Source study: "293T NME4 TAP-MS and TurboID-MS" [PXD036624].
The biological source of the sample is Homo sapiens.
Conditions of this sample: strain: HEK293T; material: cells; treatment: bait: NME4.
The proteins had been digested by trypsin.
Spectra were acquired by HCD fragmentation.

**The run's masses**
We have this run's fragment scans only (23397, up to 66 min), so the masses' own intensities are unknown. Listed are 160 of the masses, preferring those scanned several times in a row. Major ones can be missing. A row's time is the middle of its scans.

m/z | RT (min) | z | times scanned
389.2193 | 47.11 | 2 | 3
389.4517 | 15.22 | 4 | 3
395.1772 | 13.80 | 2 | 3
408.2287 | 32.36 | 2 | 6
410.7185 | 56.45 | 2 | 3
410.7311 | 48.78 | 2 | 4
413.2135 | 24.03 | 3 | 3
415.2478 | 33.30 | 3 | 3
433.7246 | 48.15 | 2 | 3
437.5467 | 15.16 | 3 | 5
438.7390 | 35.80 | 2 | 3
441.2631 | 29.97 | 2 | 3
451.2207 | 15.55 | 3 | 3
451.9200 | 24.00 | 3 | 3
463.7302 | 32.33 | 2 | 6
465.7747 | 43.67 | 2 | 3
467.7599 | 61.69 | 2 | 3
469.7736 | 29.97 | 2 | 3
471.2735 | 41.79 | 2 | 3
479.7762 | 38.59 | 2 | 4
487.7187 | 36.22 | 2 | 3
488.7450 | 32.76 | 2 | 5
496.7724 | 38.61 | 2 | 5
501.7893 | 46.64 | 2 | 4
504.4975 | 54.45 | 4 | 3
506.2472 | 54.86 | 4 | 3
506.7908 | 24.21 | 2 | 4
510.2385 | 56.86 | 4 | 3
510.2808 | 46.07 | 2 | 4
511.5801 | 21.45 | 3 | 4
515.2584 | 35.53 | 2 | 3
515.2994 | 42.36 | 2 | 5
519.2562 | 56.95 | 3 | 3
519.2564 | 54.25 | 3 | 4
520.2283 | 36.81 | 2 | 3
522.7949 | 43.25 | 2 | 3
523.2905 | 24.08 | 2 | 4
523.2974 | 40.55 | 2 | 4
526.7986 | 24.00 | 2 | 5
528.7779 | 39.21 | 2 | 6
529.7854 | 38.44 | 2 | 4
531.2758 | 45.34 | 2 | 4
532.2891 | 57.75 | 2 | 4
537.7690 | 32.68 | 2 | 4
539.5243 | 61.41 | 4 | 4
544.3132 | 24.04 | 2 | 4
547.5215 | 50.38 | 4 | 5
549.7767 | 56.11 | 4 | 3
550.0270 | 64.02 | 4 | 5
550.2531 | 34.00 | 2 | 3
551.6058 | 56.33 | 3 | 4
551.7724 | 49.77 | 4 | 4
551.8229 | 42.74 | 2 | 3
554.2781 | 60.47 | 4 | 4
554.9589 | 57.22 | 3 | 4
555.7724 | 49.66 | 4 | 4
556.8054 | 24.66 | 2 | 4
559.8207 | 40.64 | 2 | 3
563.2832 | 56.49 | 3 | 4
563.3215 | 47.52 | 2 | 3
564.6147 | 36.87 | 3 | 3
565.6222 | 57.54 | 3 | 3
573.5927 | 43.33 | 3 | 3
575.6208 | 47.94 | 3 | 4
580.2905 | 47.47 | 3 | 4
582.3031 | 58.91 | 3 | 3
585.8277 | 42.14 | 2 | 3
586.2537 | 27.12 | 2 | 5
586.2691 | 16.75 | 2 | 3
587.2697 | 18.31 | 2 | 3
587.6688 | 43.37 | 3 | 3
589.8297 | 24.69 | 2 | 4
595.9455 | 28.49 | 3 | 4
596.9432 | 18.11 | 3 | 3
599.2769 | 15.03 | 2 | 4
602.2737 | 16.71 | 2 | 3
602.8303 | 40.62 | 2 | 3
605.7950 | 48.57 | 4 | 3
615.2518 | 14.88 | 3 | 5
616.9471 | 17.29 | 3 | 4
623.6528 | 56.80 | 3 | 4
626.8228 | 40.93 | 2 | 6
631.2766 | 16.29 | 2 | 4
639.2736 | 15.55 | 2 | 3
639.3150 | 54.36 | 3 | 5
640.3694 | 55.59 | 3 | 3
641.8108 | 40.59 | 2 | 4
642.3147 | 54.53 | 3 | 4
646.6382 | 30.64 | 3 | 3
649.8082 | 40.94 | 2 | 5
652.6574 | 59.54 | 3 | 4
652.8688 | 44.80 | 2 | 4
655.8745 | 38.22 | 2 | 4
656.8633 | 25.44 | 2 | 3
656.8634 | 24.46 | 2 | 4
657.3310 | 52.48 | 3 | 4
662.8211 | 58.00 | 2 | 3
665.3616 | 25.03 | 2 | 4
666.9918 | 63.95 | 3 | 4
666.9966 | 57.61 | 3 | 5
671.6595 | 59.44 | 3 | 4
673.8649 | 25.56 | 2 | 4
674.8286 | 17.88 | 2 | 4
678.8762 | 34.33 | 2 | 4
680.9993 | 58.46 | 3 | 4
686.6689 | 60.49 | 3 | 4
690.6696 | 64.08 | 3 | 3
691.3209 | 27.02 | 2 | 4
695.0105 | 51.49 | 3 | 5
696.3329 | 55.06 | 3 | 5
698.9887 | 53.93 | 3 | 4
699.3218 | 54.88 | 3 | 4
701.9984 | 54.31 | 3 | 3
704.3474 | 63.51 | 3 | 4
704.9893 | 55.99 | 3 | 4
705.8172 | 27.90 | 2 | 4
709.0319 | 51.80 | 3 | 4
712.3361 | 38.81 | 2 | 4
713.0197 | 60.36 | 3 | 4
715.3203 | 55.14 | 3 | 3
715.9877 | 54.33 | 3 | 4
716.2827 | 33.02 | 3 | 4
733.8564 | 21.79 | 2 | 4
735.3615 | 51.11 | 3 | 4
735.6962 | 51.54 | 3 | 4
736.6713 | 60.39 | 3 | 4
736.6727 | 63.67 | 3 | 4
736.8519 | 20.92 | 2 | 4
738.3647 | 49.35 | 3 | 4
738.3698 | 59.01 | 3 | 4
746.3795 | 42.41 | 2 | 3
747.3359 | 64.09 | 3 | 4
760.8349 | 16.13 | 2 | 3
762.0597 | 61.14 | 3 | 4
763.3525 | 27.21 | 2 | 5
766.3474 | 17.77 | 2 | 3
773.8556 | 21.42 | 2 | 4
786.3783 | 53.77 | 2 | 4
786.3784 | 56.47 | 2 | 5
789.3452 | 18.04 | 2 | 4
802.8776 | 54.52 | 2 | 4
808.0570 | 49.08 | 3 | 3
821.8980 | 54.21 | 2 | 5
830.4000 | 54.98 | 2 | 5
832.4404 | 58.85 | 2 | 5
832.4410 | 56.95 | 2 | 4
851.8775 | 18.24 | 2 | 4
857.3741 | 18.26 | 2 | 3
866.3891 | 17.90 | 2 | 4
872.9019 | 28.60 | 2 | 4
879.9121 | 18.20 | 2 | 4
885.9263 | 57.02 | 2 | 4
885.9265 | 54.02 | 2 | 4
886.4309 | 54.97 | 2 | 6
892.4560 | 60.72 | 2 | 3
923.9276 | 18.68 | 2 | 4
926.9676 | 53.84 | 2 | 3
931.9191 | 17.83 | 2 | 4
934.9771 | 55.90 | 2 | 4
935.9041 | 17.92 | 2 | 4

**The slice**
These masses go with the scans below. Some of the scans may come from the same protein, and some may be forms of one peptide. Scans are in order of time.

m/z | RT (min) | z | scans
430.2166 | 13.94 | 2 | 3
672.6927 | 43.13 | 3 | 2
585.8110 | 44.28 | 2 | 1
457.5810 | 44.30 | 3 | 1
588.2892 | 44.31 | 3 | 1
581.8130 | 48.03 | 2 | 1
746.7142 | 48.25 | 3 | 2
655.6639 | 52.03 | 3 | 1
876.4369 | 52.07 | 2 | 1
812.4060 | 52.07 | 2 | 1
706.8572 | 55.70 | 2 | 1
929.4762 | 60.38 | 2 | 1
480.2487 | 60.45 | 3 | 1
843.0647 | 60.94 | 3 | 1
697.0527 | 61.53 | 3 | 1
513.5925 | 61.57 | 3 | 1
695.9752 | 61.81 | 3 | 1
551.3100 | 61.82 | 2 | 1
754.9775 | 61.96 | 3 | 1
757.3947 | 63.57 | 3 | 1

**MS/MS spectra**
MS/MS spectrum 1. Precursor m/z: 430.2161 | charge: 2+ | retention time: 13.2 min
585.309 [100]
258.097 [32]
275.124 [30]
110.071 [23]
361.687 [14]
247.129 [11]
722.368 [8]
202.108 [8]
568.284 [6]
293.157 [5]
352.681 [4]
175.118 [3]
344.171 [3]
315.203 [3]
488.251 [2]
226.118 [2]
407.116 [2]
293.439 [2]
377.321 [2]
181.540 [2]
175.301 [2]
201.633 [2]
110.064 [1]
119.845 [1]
Best candidate: HHGRQAPG (confidence 0.95)
From: SURP and G-patch domain-containing protein 2 (SUGP2, Q8IX01)
Peak annotations:
585.309: y_6
275.124: b_2
110.071: imm H
361.687: y_7++
247.129: a_2
722.368: y_7
568.284: y_6-NH3
293.157: y_6++
344.171: b_6++
488.251: b_4
226.118: y_3-H2O

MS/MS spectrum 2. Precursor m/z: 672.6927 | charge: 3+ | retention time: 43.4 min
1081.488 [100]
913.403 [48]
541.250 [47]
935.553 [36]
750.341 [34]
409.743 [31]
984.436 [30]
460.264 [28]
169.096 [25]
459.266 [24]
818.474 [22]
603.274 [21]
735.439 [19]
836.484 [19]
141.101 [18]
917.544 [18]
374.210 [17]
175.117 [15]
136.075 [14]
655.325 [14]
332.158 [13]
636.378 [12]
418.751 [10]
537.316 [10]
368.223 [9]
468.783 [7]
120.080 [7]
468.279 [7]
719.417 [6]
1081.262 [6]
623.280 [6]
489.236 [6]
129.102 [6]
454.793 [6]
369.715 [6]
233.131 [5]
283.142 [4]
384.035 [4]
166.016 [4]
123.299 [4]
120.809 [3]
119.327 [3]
Best candidate: KVTHAVVTVPAYFNDAQR (confidence 0.99)
From: Endoplasmic reticulum chaperone BiP (HSPA5, P11021)
Peak annotations:
1081.488: y_9
913.403: y_7
541.250: y_9++
935.553: b_9
750.341: y_6
409.743: b_8-H2O++
984.436: y_8
169.096: int(PA)
818.474: b_8-H2O
603.274: y_5
735.439: b_7
836.484: b_8
141.101: int(PA-CO)
917.544: b_9-H2O
374.210: y_3
175.117: y_1
136.075: imm Y
332.158: int(PAY)
636.378: b_6
418.751: b_8++
537.316: b_5
368.223: b_7++
468.783: b_9++ isotope
120.080: imm F
468.279: b_9++
489.236: y_4

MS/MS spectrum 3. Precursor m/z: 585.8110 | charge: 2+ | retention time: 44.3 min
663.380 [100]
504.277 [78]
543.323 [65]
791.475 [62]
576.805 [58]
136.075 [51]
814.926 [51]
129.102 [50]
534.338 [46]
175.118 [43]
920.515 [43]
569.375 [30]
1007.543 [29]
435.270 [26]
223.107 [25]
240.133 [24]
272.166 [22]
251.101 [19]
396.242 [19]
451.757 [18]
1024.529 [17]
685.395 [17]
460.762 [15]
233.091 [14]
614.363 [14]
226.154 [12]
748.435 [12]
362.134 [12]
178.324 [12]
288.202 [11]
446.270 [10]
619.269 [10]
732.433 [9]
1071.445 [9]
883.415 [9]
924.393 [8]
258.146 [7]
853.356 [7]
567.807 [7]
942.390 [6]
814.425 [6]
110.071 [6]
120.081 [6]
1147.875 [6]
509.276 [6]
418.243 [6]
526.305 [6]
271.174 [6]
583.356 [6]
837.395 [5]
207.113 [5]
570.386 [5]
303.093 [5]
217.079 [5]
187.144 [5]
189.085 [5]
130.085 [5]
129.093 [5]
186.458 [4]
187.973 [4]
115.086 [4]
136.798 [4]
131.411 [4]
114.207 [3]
Best candidate: YSEKEVFIR (confidence 0.99)
From: Heat shock protein 75 kDa, mitochondrial (TRAP1, Q12931)
Peak annotations:
663.380: y_5
504.277: y_8++
791.475: y_6
576.805: precursor-H2O++
136.075: imm Y
534.338: y_4
175.118: y_1
920.515: y_7
1007.543: y_8
435.270: y_3
223.107: a_2
240.133: int(EK-H2O)
251.101: b_2
396.242: y_6++
451.757: y_7-H2O++
460.762: y_7++
233.091: b_2-H2O
362.134: b_3-H2O
288.202: y_2
619.269: b_5-H2O
883.415: b_7
258.146: int(EK)
120.081: imm F
418.243: y_3-NH3
271.174: y_2-NH3
217.079: int(SE)
189.085: int(SE-CO)

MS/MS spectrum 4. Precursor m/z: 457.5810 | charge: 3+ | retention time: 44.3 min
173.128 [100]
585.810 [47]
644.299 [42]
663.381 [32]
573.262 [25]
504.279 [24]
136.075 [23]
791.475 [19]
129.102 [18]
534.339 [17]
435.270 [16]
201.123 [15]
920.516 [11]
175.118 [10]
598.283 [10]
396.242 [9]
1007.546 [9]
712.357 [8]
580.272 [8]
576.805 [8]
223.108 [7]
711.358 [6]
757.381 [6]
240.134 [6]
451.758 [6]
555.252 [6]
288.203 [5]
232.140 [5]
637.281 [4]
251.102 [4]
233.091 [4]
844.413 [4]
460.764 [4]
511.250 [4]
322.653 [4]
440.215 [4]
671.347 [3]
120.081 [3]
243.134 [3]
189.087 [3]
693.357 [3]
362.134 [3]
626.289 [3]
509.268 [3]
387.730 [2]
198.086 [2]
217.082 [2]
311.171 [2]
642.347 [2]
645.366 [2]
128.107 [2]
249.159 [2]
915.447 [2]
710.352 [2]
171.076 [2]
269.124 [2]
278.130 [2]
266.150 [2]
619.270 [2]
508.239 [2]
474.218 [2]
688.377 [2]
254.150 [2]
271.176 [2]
Relative to scan 3, the neutral mass is about 200.11 Da heavier. The peaks in common include that scan's y_4, y_5, y_6, y_6++, y_7, y_7++, y_8 and y_8++.
Best candidate: SLYSEKEVFIR (confidence 0.99)
From: Heat shock protein 75 kDa, mitochondrial (TRAP1, Q12931)
Peak annotations:
173.128: a_2
585.810: y_9++
663.381: y_5
504.279: y_8++
136.075: imm Y
791.475: y_6
534.339: y_4
435.270: y_3
201.123: b_2
920.516: y_7
175.118: y_1
396.242: y_6++
1007.546: y_8
576.805: y_9-H2O++
223.108: int(YS-CO)
451.758: y_7-H2O++
288.203: y_2
251.102: int(YS)
233.091: int(YS-H2O)
460.764: y_7++
120.081: imm F
189.087: int(SE-CO)
387.730: y_6-NH3++
217.082: int(SE)
642.347: y_10++
645.366: y_5-H2O
508.239: int(YSEK)
474.218: int(SEKE)
271.176: y_2-NH3

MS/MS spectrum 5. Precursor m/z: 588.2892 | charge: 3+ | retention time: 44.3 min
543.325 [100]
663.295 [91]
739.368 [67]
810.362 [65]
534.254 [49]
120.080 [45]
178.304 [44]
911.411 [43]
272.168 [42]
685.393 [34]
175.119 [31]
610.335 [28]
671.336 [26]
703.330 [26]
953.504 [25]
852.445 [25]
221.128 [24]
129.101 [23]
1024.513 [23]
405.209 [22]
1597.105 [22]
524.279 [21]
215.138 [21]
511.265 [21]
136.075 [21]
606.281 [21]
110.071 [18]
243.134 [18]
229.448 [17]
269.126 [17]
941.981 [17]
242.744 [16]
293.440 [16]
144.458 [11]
Best candidate: ERPQVELTFEETER (confidence 0.99)
From: Large ribosomal subunit protein mL40 (MRPL40, Q9NQ50)
Peak annotations:
663.295: y_5
739.368: b_6
810.362: y_6
534.254: y_4
120.080: imm F
911.411: y_7
175.119: y_1
610.335: b_5
953.504: b_8
852.445: b_7
1024.513: y_8
405.209: y_3
215.138: int(LT)
511.265: b_4
243.134: int(EL)
269.126: b_2-NH3

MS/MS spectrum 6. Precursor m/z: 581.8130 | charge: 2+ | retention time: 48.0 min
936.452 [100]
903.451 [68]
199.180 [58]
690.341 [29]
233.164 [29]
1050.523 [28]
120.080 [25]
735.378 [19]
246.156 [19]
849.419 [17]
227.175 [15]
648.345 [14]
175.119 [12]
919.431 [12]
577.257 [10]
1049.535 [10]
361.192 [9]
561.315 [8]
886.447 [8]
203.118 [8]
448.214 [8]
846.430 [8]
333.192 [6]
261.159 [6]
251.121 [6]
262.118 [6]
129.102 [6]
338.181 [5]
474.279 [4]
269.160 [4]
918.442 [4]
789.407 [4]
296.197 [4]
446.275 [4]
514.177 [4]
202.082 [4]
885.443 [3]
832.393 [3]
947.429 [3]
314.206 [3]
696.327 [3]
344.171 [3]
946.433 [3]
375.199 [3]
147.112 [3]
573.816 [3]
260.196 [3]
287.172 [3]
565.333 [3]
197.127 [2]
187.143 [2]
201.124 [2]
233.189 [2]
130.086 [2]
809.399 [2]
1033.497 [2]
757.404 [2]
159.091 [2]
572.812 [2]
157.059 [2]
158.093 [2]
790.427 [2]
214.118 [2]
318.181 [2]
Best candidate: LLSNSSSLWR (confidence 0.99)
From: Threonine--tRNA ligase, mitochondrial (TARS2, Q9BW92)
Peak annotations:
936.452: y_8
199.180: a_2
735.378: y_6
849.419: y_7
227.175: b_2
648.345: y_5
175.119: y_1
919.431: y_8-NH3
1049.535: y_9
561.315: y_4
474.279: y_3
918.442: y_8-H2O
296.197: b_3-H2O
202.082: int(SN)
832.393: y_7-NH3
314.206: b_3
344.171: y_2-NH3
201.124: int(LS)
159.091: imm W
572.812: precursor-H2O++
158.093: y_1-NH3

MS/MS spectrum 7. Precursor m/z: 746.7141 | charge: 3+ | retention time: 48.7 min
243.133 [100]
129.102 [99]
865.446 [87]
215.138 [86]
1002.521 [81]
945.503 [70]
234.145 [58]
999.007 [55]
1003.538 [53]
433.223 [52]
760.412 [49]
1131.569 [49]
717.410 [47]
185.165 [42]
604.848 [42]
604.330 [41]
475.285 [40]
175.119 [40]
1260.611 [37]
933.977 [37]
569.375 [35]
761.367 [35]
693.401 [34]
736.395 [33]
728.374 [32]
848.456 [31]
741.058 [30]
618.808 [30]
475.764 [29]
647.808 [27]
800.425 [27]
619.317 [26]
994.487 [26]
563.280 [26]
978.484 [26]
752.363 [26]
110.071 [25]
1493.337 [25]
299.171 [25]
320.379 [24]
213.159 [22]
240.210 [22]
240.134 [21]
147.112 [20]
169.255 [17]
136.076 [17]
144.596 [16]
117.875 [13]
Best candidate: LEEKVEHLEEGPMIEQLSK (confidence 0.99)
From: Large ribosomal subunit protein mL42 (MRPL42, Q9Y6G3)
Peak annotations:
243.133: b_2
129.102: y_1-H2O
865.446: b_7
215.138: a_2
1002.521: y_9
945.503: y_8
234.145: y_2
433.223: b_7++
1131.569: y_10
717.410: y_6
604.330: y_5
475.285: y_4
1260.611: y_11
933.977: y_16++
761.367: b_13++
728.374: b_6
848.456: y_7
618.808: b_10++
994.487: b_17-NH3++
752.363: b_13-H2O++
110.071: imm H
147.112: y_1

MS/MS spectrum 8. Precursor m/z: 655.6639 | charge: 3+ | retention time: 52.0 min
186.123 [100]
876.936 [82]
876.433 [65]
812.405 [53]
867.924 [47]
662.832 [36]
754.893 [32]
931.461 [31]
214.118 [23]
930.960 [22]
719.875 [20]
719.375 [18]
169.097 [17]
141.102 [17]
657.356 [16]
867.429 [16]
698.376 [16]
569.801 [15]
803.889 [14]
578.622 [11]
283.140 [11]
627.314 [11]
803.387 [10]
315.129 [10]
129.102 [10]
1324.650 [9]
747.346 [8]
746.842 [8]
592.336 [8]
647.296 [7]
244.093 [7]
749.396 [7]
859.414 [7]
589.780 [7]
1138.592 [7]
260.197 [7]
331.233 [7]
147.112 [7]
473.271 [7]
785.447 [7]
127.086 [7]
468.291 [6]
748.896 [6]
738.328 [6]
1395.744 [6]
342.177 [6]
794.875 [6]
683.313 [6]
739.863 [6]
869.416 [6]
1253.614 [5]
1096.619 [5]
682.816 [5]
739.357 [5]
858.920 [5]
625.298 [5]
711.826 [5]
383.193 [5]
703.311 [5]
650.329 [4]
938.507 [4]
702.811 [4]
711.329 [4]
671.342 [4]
Best candidate: NVQDAIADAEQRGEHALK (confidence 0.99)
From: Keratin, type II cytoskeletal 2 epidermal (KRT2, P35908) (or a close relative), a common contaminant
Peak annotations:
186.123: a_2
876.936: y_16++ isotope
876.433: y_16++
812.405: y_15++
867.924: y_16-NH3++
662.832: y_12++
754.893: y_14++
214.118: b_2
719.875: y_13++ isotope
719.375: y_13++
867.429: y_16-H2O++
569.801: y_10++
803.889: y_15-NH3++
627.314: y_11++
315.129: int(QDA)
129.102: y_1-H2O
1324.650: y_12
244.093: int(QD)
1138.592: y_10
260.197: y_2
331.233: y_3
147.112: y_1
468.291: y_4
342.177: b_3
1253.614: y_11
938.507: y_8

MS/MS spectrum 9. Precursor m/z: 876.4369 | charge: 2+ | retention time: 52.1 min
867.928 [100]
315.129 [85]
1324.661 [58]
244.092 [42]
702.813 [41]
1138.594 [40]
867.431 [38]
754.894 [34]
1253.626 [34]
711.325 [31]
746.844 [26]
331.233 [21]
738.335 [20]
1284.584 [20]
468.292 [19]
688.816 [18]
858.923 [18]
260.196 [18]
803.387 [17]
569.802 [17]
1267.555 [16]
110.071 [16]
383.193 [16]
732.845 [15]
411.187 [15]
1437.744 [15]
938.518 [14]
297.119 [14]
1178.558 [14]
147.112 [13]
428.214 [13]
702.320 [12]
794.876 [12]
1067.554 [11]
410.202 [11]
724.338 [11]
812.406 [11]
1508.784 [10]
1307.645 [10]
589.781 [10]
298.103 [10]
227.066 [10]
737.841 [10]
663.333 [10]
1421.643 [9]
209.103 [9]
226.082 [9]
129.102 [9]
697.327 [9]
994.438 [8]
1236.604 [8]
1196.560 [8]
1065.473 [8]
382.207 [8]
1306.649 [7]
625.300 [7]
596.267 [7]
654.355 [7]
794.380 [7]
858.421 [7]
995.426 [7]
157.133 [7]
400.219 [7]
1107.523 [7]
Against scan 8, the neutral mass is about 213.11 Da lighter. Shared peaks include scan 8's y_4, y_8, y_10, y_10++, y_11, y_12, y_14++ and y_15++.
Best candidate: QDAIADAEQRGEHALK (confidence 0.99)
From: Keratin, type II cytoskeletal 2 epidermal (KRT2, P35908) (or a close relative), a common contaminant
Peak annotations:
867.928: precursor-NH3++
315.129: b_3
1324.661: y_12
244.092: b_2
702.813: b_13-NH3++
1138.594: y_10
867.431: precursor-H2O++
754.894: y_14++
1253.626: y_11
711.325: b_13++
746.844: b_14++
331.233: y_3
738.335: b_14-NH3++
1284.584: b_12
468.292: y_4
260.196: y_2
803.387: b_15++
569.802: y_10++
1267.555: b_12-NH3
110.071: imm H
411.187: b_4-NH3
1437.744: y_13
938.518: y_8
297.119: b_3-H2O
147.112: y_1
428.214: b_4
702.320: b_13-H2O++
794.876: b_15-NH3++
1067.554: y_9
410.202: b_4-H2O
812.406: y_15++
1508.784: y_14
1307.645: y_12-NH3
298.103: b_3-NH3
227.066: b_2-NH3
737.841: b_14-H2O++
1421.643: b_13
209.103: int(HA)
226.082: b_2-H2O
129.102: y_1-H2O
1236.604: y_11-NH3
1306.649: y_12-H2O
596.267: b_6-H2O
654.355: y_6
794.380: b_15-H2O++
400.219: a_4

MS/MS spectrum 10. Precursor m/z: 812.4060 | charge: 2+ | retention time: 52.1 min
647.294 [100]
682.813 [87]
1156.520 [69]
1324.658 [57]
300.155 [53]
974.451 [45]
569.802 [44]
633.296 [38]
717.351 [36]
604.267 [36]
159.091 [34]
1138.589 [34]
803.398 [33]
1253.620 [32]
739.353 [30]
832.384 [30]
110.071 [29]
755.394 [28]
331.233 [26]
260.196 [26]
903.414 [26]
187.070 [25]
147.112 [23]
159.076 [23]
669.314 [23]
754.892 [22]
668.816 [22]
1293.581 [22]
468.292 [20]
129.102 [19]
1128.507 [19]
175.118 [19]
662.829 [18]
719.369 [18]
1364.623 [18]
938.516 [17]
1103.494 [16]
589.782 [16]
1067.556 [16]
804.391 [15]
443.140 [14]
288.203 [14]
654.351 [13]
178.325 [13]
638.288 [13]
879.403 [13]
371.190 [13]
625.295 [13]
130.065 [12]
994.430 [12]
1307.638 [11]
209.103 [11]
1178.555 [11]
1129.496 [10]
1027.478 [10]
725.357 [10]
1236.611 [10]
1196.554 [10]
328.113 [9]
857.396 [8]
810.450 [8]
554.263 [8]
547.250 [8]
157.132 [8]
Relative to scan 9, the neutral mass is about 128.06 Da lighter. Recurring here: that scan's y_6, y_8, y_9, y_10, y_10++, y_11, y_12 and y_14++. Moved by the same mass, divided by the ion's charge: that scan's b_3 to 187.070 (b_2 here), b_4 to 300.155 (b_3 here), b_12 to 1156.520 (b_11 here), b_13 to 1293.581 (b_12 here), b_13++ to 647.294 (b_12++ here).
Best candidate: DAIADAEQRGEHALK (confidence 0.99)
From: Keratin, type II cytoskeletal 2 epidermal (KRT2, P35908) (or a close relative), a common contaminant
Peak annotations:
647.294: b_12++
682.813: b_13++
1156.520: b_11
1324.658: y_12
300.155: b_3
569.802: y_10++
1138.589: y_10
803.398: precursor-H2O++
1253.620: y_11
739.353: b_14++
110.071: imm H
755.394: y_14++ isotope
331.233: y_3
260.196: y_2
187.070: b_2
147.112: y_1
159.076: a_2
754.892: y_14++
1293.581: b_12
468.292: y_4
129.102: y_1-H2O
662.829: y_12++
719.369: y_13++
1364.623: b_13
938.516: y_8
1067.556: y_9
654.351: y_6
638.288: b_12-H2O++
371.190: b_4
1307.638: y_12-NH3
209.103: int(HA)
1027.478: b_10
1236.611: y_11-NH3
810.450: y_7

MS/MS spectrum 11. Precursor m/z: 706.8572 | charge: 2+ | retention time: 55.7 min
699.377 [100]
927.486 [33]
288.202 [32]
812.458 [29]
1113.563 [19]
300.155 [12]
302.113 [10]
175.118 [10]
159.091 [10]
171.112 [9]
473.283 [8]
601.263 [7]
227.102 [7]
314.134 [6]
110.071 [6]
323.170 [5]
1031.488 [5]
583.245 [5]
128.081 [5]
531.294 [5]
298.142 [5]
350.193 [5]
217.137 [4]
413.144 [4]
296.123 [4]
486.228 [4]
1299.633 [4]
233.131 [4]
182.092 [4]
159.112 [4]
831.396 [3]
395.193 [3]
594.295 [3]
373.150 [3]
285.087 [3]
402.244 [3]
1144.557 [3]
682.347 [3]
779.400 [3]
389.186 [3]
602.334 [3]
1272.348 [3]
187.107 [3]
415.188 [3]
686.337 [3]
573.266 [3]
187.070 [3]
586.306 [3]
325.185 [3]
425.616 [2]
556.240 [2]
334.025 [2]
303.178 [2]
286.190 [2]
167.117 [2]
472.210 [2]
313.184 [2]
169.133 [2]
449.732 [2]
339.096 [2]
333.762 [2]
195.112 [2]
Best candidate: LGEWDLPEAVQR (confidence 0.90)
From: Threonine--tRNA ligase, mitochondrial (TARS2, Q9BW92)
Peak annotations:
699.377: y_6
927.486: y_8
812.458: y_7
1113.563: y_9
300.155: b_3
302.113: int(WD)
175.118: y_1
159.091: imm W
171.112: b_2
473.283: y_4
601.263: b_5
227.102: int(PE)
583.245: b_5-H2O
298.142: int(PEA)
350.193: y_6++
486.228: b_4
1299.633: y_11
373.150: int(GEW)
402.244: y_3
682.347: y_6-NH3
602.334: y_5
573.266: a_5
187.070: int(GE)
303.178: y_2

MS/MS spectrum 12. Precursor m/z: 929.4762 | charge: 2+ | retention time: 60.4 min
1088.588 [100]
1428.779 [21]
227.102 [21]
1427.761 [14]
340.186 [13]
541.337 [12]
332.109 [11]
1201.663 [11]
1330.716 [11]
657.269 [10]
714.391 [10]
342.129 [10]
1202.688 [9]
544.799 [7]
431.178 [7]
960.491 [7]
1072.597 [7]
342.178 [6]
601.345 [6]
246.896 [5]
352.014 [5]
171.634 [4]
Best candidate: VSEDPELPYMRPPLSK (confidence 0.90)
From: Apoptosis-inducing factor 1, mitochondrial (AIFM1, O95831)
Peak annotations:
1088.588: y_9
227.102: int(PE)
1427.761: y_12
340.186: int(PEL)
541.337: y_5
332.109: int(SED)
1201.663: y_10
1330.716: y_11
657.269: b_6
714.391: y_12++
342.129: int(EDP)
544.799: y_9++
431.178: b_4
601.345: y_10++

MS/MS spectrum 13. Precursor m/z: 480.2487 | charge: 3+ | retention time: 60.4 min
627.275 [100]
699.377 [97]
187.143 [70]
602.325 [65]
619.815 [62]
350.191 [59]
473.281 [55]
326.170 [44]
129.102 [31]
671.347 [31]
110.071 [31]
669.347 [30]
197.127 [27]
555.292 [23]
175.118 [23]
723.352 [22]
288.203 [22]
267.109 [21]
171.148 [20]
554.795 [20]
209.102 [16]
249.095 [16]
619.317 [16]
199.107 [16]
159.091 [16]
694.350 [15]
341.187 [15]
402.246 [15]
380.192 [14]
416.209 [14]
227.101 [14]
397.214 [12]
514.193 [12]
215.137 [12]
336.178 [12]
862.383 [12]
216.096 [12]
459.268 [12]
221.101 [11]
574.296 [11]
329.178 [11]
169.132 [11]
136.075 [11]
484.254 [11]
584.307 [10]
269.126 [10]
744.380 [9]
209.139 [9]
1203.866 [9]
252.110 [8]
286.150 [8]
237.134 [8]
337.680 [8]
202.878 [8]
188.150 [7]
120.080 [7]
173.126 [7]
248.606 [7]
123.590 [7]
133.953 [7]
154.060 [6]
Compared with scan 11, the neutral mass is about 26.02 Da heavier. Shared peaks include scan 11's y_1, y_3, y_4, y_5, y_6 and y_6++. Moved by the same mass: that scan's b_3 to 326.170, b_5 to 627.275.
Best candidate: (+26)-LGEWDLPEAVQR (confidence 0.90)
From: Threonine--tRNA ligase, mitochondrial (TARS2, Q9BW92)
Peak annotations:
627.275: b_5
699.377: y_6
602.325: y_5
350.191: y_6++
473.281: y_4
326.170: b_3
197.127: b_2
175.118: y_1
199.107: int(PE-CO)
159.091: imm W
341.187: y_6-H2O++
402.246: y_3
227.101: int(PE)
169.132: a_2
286.150: y_2-NH3

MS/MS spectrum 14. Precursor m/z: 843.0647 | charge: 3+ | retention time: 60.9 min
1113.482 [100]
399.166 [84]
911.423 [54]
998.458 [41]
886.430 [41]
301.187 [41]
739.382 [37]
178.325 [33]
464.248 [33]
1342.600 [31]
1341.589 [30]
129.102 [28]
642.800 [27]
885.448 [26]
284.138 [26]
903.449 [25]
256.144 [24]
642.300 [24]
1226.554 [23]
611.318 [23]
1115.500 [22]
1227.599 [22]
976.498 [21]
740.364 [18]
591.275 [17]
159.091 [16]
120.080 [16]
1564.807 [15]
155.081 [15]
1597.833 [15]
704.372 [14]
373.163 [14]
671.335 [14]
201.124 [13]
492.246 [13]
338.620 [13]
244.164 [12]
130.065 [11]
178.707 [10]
Best candidate: QALKEFGEPWDLN(deam)SGDGAFYGPK (confidence 0.99)
From: Threonine--tRNA ligase, mitochondrial (TARS2, Q9BW92)
Peak annotations:
1113.482: y_11
399.166: int(PWD)
911.423: y_9
998.458: y_10
886.430: b_8-NH3
301.187: y_3
739.382: y_7
464.248: y_4
1342.600: y_13 isotope
1341.589: y_13
129.102: y_1-H2O
642.800: b_11-NH3++
885.448: b_8-H2O
284.138: int(PW)
903.449: b_8
256.144: int(PW-CO)
642.300: b_11-H2O++
1226.554: y_12
611.318: y_5
159.091: imm W
120.080: imm F
155.081: int(GP)
492.246: b_9-NH3++
244.164: y_2

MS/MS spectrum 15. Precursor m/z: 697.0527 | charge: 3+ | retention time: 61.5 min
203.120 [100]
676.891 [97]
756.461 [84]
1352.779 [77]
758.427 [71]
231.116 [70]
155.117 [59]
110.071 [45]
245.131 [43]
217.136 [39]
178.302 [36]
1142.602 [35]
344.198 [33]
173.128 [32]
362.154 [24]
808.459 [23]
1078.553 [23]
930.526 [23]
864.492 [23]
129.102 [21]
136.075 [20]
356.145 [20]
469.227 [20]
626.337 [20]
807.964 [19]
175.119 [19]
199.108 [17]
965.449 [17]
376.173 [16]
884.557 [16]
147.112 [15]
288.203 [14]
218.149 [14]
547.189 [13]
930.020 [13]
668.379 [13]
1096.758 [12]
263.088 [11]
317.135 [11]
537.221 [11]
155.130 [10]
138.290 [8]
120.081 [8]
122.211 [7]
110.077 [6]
Best candidate: VMMLVYPEELKPVLTQAK (confidence 0.99)
From: Telomere-associated protein RIF1 (RIF1, Q5UIP0)
Peak annotations:
203.120: a_2
676.891: y_12++
756.461: y_7
1352.779: y_12
758.427: y_13++
231.116: b_2
245.131: int(ML)
217.136: int(ML-CO)
344.198: int(MLV)
362.154: b_3
808.459: y_14++ isotope
930.526: y_16++ isotope
864.492: y_15++
129.102: y_1-H2O
136.075: imm Y
356.145: int(PEE)
469.227: int(PEEL)
807.964: y_14++
376.173: int(MML)
884.557: y_8
147.112: y_1
218.149: y_2
930.020: y_16++
668.379: y_12-NH3++
263.088: int(MM)

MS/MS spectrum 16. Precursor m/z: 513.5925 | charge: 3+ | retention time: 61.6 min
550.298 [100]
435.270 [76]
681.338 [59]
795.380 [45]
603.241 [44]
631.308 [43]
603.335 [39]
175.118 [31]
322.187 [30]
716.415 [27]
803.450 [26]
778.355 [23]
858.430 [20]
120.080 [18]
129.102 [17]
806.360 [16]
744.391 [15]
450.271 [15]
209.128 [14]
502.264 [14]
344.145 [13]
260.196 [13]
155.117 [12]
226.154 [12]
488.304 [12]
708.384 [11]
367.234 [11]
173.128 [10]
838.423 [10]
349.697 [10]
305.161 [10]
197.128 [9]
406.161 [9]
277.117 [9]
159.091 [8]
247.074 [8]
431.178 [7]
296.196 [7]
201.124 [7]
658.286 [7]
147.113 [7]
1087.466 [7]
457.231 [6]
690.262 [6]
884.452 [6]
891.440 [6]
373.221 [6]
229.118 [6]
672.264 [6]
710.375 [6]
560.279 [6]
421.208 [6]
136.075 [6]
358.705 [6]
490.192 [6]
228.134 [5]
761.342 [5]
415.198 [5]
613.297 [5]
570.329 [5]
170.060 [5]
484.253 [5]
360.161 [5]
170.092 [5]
Best candidate: (+26)-AKFEELNMDLFR (confidence 0.90)
From: Endoplasmic reticulum chaperone BiP (HSPA5, P11021)
Peak annotations:
550.298: y_4
435.270: y_3
681.338: y_5
795.380: y_6
631.308: b_5
175.118: y_1
322.187: y_2
778.355: y_6-NH3
858.430: b_7
120.080: imm F
744.391: b_6
209.128: b_2-NH3
502.264: b_4
226.154: b_2
305.161: y_2-NH3
406.161: int(FEE)
277.117: int(FE)
247.074: int(MD)
201.124: int(DL-CO)
1087.466: b_9-NH3
891.440: y_7-NH3
373.221: b_3
229.118: int(DL)
421.208: b_7-NH3++
228.134: int(LN)
613.297: b_5-H2O
484.253: b_4-H2O
360.161: int(MDL)

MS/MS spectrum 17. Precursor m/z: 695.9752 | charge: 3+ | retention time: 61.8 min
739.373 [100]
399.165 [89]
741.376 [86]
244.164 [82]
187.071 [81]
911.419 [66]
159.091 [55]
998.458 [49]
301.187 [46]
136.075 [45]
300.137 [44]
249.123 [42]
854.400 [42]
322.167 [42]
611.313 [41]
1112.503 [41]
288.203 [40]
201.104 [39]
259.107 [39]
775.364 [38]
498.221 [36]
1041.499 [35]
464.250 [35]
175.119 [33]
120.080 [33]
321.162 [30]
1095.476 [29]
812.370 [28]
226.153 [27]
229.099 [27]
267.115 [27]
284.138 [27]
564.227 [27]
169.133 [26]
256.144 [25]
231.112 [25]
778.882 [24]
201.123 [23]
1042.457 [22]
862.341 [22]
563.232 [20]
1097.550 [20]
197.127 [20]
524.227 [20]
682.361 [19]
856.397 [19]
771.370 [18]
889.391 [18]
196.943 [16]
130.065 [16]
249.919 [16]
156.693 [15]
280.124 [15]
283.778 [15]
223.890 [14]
Compared with scan 14, this peptide measures about 441.27 Da lighter. Shared peaks include scan 14's y_2, y_3, y_4, y_5, y_7, y_9 and y_10.
Best candidate: EFGEPWDLNSGDGAFYGPK (confidence 0.99)
From: Threonine--tRNA ligase, mitochondrial (TARS2, Q9BW92)
Peak annotations:
739.373: y_7
399.165: int(PWD)
244.164: y_2
187.071: int(GE)
911.419: y_9
159.091: imm W
998.458: y_10
301.187: y_3
136.075: imm Y
249.123: a_2
854.400: y_8
611.313: y_5
1112.503: y_11
259.107: b_2-H2O
464.250: y_4
120.080: imm F
1095.476: y_11-NH3
812.370: y_15++
226.153: y_2-H2O
284.138: int(PW)
256.144: int(PW-CO)
682.361: y_6

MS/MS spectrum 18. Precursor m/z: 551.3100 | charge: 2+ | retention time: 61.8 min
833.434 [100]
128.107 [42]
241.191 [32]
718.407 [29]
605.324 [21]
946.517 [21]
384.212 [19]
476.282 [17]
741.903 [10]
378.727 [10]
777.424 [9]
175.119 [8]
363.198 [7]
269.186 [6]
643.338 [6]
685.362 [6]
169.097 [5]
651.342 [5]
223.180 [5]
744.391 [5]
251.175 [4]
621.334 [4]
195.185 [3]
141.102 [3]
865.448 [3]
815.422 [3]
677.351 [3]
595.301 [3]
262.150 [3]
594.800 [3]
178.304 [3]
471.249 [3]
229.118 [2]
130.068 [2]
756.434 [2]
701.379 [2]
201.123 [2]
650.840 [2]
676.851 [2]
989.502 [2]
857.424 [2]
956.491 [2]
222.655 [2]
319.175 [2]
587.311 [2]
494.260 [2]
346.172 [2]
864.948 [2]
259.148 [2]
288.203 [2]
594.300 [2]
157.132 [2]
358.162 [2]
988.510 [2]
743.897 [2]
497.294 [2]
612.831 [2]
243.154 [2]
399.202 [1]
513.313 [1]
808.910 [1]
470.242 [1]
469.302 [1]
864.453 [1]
Best candidate: (ac)-LLDLELTSR (confidence 0.85)
From: Small ribosomal subunit protein bS1m (MRPS28, Q9Y2Q9)
Peak annotations:
833.434: y_7
128.107: a_1
241.191: a_2
718.407: y_6
605.324: y_5
946.517: y_8
384.212: b_3
476.282: y_4
175.119: y_1
363.198: y_3
269.186: b_2
251.175: b_2-H2O
815.422: y_7-H2O
262.150: y_2
229.118: int(LD)
701.379: y_6-NH3
201.123: int(LD-CO)
587.311: y_5-H2O
346.172: y_3-NH3
358.162: int(DLE)
497.294: b_4
469.302: a_4

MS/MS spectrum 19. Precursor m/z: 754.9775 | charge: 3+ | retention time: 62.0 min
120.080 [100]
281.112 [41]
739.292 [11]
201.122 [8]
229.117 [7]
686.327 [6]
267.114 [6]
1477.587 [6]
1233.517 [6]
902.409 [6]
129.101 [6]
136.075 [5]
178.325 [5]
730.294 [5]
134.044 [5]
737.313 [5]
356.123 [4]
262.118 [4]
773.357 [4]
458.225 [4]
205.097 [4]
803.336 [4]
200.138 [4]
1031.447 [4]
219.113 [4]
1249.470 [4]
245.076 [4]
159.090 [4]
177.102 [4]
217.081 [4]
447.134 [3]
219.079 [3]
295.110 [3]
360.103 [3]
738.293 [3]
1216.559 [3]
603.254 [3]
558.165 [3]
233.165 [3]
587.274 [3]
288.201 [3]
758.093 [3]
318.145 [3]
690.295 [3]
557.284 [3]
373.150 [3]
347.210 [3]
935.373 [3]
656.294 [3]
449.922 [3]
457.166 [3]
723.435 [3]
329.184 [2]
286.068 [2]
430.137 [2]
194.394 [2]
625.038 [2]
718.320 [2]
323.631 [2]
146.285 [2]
Best candidate: VEAKEESEESDEDMGFGLFD (confidence 0.99)
From: Large ribosomal subunit protein uL10 (RPLP0, P05388) (or a close relative)
Peak annotations:
120.080: imm F
281.112: y_2
739.292: b_13++
201.122: a_2
229.117: b_2
686.327: b_6
1477.587: b_13
1233.517: b_11
902.409: b_8
730.294: b_13-H2O++
134.044: y_1
262.118: int(GFG)
773.357: b_7
458.225: int(EAKE)
205.097: int(GF)
200.138: int(AK)
1031.447: b_9
245.076: int(DE)
177.102: int(GF-CO)
217.081: int(ES)
447.134: int(SDED)
360.103: int(DED)
557.284: b_5
935.373: b_17++

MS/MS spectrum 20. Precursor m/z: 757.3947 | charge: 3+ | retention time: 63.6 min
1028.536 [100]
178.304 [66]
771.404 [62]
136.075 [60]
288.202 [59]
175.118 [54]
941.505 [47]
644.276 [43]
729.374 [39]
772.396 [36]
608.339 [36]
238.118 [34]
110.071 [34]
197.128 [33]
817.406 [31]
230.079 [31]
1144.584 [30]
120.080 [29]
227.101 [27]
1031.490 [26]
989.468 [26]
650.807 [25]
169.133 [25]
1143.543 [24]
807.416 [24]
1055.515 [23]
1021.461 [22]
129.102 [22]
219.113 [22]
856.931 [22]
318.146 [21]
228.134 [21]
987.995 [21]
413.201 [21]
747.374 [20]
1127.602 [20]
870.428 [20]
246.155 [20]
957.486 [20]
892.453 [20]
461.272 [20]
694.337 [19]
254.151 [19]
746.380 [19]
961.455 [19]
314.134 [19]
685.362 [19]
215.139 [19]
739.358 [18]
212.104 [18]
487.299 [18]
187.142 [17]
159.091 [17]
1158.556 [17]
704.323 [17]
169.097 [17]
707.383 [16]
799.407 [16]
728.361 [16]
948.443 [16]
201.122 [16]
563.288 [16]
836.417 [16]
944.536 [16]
Best candidate: LTESLAMAPASAVSGLYFSNLK (confidence 0.90)
From: Methionine synthase (MTR, Q99707)
Peak annotations:
1028.536: y_9
771.404: y_6
136.075: imm Y
941.505: y_8
608.339: y_5
197.128: b_2-H2O
817.406: b_8
120.080: imm F
129.102: y_1-H2O
413.201: b_4-H2O
1127.602: y_10
461.272: y_4
746.380: b_7
215.139: b_2
187.142: a_2
799.407: b_8-H2O
728.361: b_7-H2O

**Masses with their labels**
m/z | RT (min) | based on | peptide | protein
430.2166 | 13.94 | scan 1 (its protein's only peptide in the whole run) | HHGRQAPG | SUGP2 (rests on one peptide)
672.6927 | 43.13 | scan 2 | KVTHAVVTVPAYFNDAQR | HSPA5
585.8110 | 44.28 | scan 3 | YSEKEVFIR | TRAP1
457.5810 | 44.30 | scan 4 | SLYSEKEVFIR | TRAP1
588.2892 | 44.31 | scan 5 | ERPQVELTFEETER | MRPL40
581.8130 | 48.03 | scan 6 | LLSNSSSLWR | TARS2
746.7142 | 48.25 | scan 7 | LEEKVEHLEEGPMIEQLSK | MRPL42
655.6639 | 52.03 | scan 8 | NVQDAIADAEQRGEHALK | KRT2 (or a close relative), a contaminant
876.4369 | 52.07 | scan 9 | QDAIADAEQRGEHALK | KRT2 (or a close relative), a contaminant
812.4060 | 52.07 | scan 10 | DAIADAEQRGEHALK | KRT2 (or a close relative), a contaminant
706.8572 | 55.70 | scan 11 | LGEWDLPEAVQR | TARS2
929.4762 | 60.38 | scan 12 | VSEDPELPYMRPPLSK | AIFM1
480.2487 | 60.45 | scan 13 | (+26)-LGEWDLPEAVQR | TARS2
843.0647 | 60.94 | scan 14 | QALKEFGEPWDLN(deam)SGDGAFYGPK | TARS2
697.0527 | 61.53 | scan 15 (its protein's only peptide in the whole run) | VMMLVYPEELKPVLTQAK | RIF1 (rests on one peptide)
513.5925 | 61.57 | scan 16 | (+26)-AKFEELNMDLFR | HSPA5
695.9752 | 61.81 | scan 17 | EFGEPWDLNSGDGAFYGPK | TARS2
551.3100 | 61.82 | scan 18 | (ac)-LLDLELTSR | MRPS28
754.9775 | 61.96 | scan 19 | VEAKEESEESDEDMGFGLFD | RPLP0 (or a close relative)
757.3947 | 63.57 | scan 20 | LTESLAMAPASAVSGLYFSNLK | MTR

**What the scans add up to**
- Scans 2 and 16: 2 peptides of Endoplasmic reticulum chaperone BiP (HSPA5, P11021). These scans cover residues 164-181 and 325-336 of its 654 residues.
- Scans 3 and 4: 2 peptides of Heat shock protein 75 kDa, mitochondrial (TRAP1, Q12931). These scans cover residues 104-114 of its 704 residues.
- Scans 6, 11, 13, 14 and 17: 4 peptides of Threonine--tRNA ligase, mitochondrial (TARS2, Q9BW92). These scans cover residues 256-265, 517-539 and 691-702 of its 718 residues.
- Scans 8, 9 and 10: 3 peptides of Keratin, type II cytoskeletal 2 epidermal (KRT2, P35908), a common contaminant. These scans cover residues 419-436 of its 639 residues.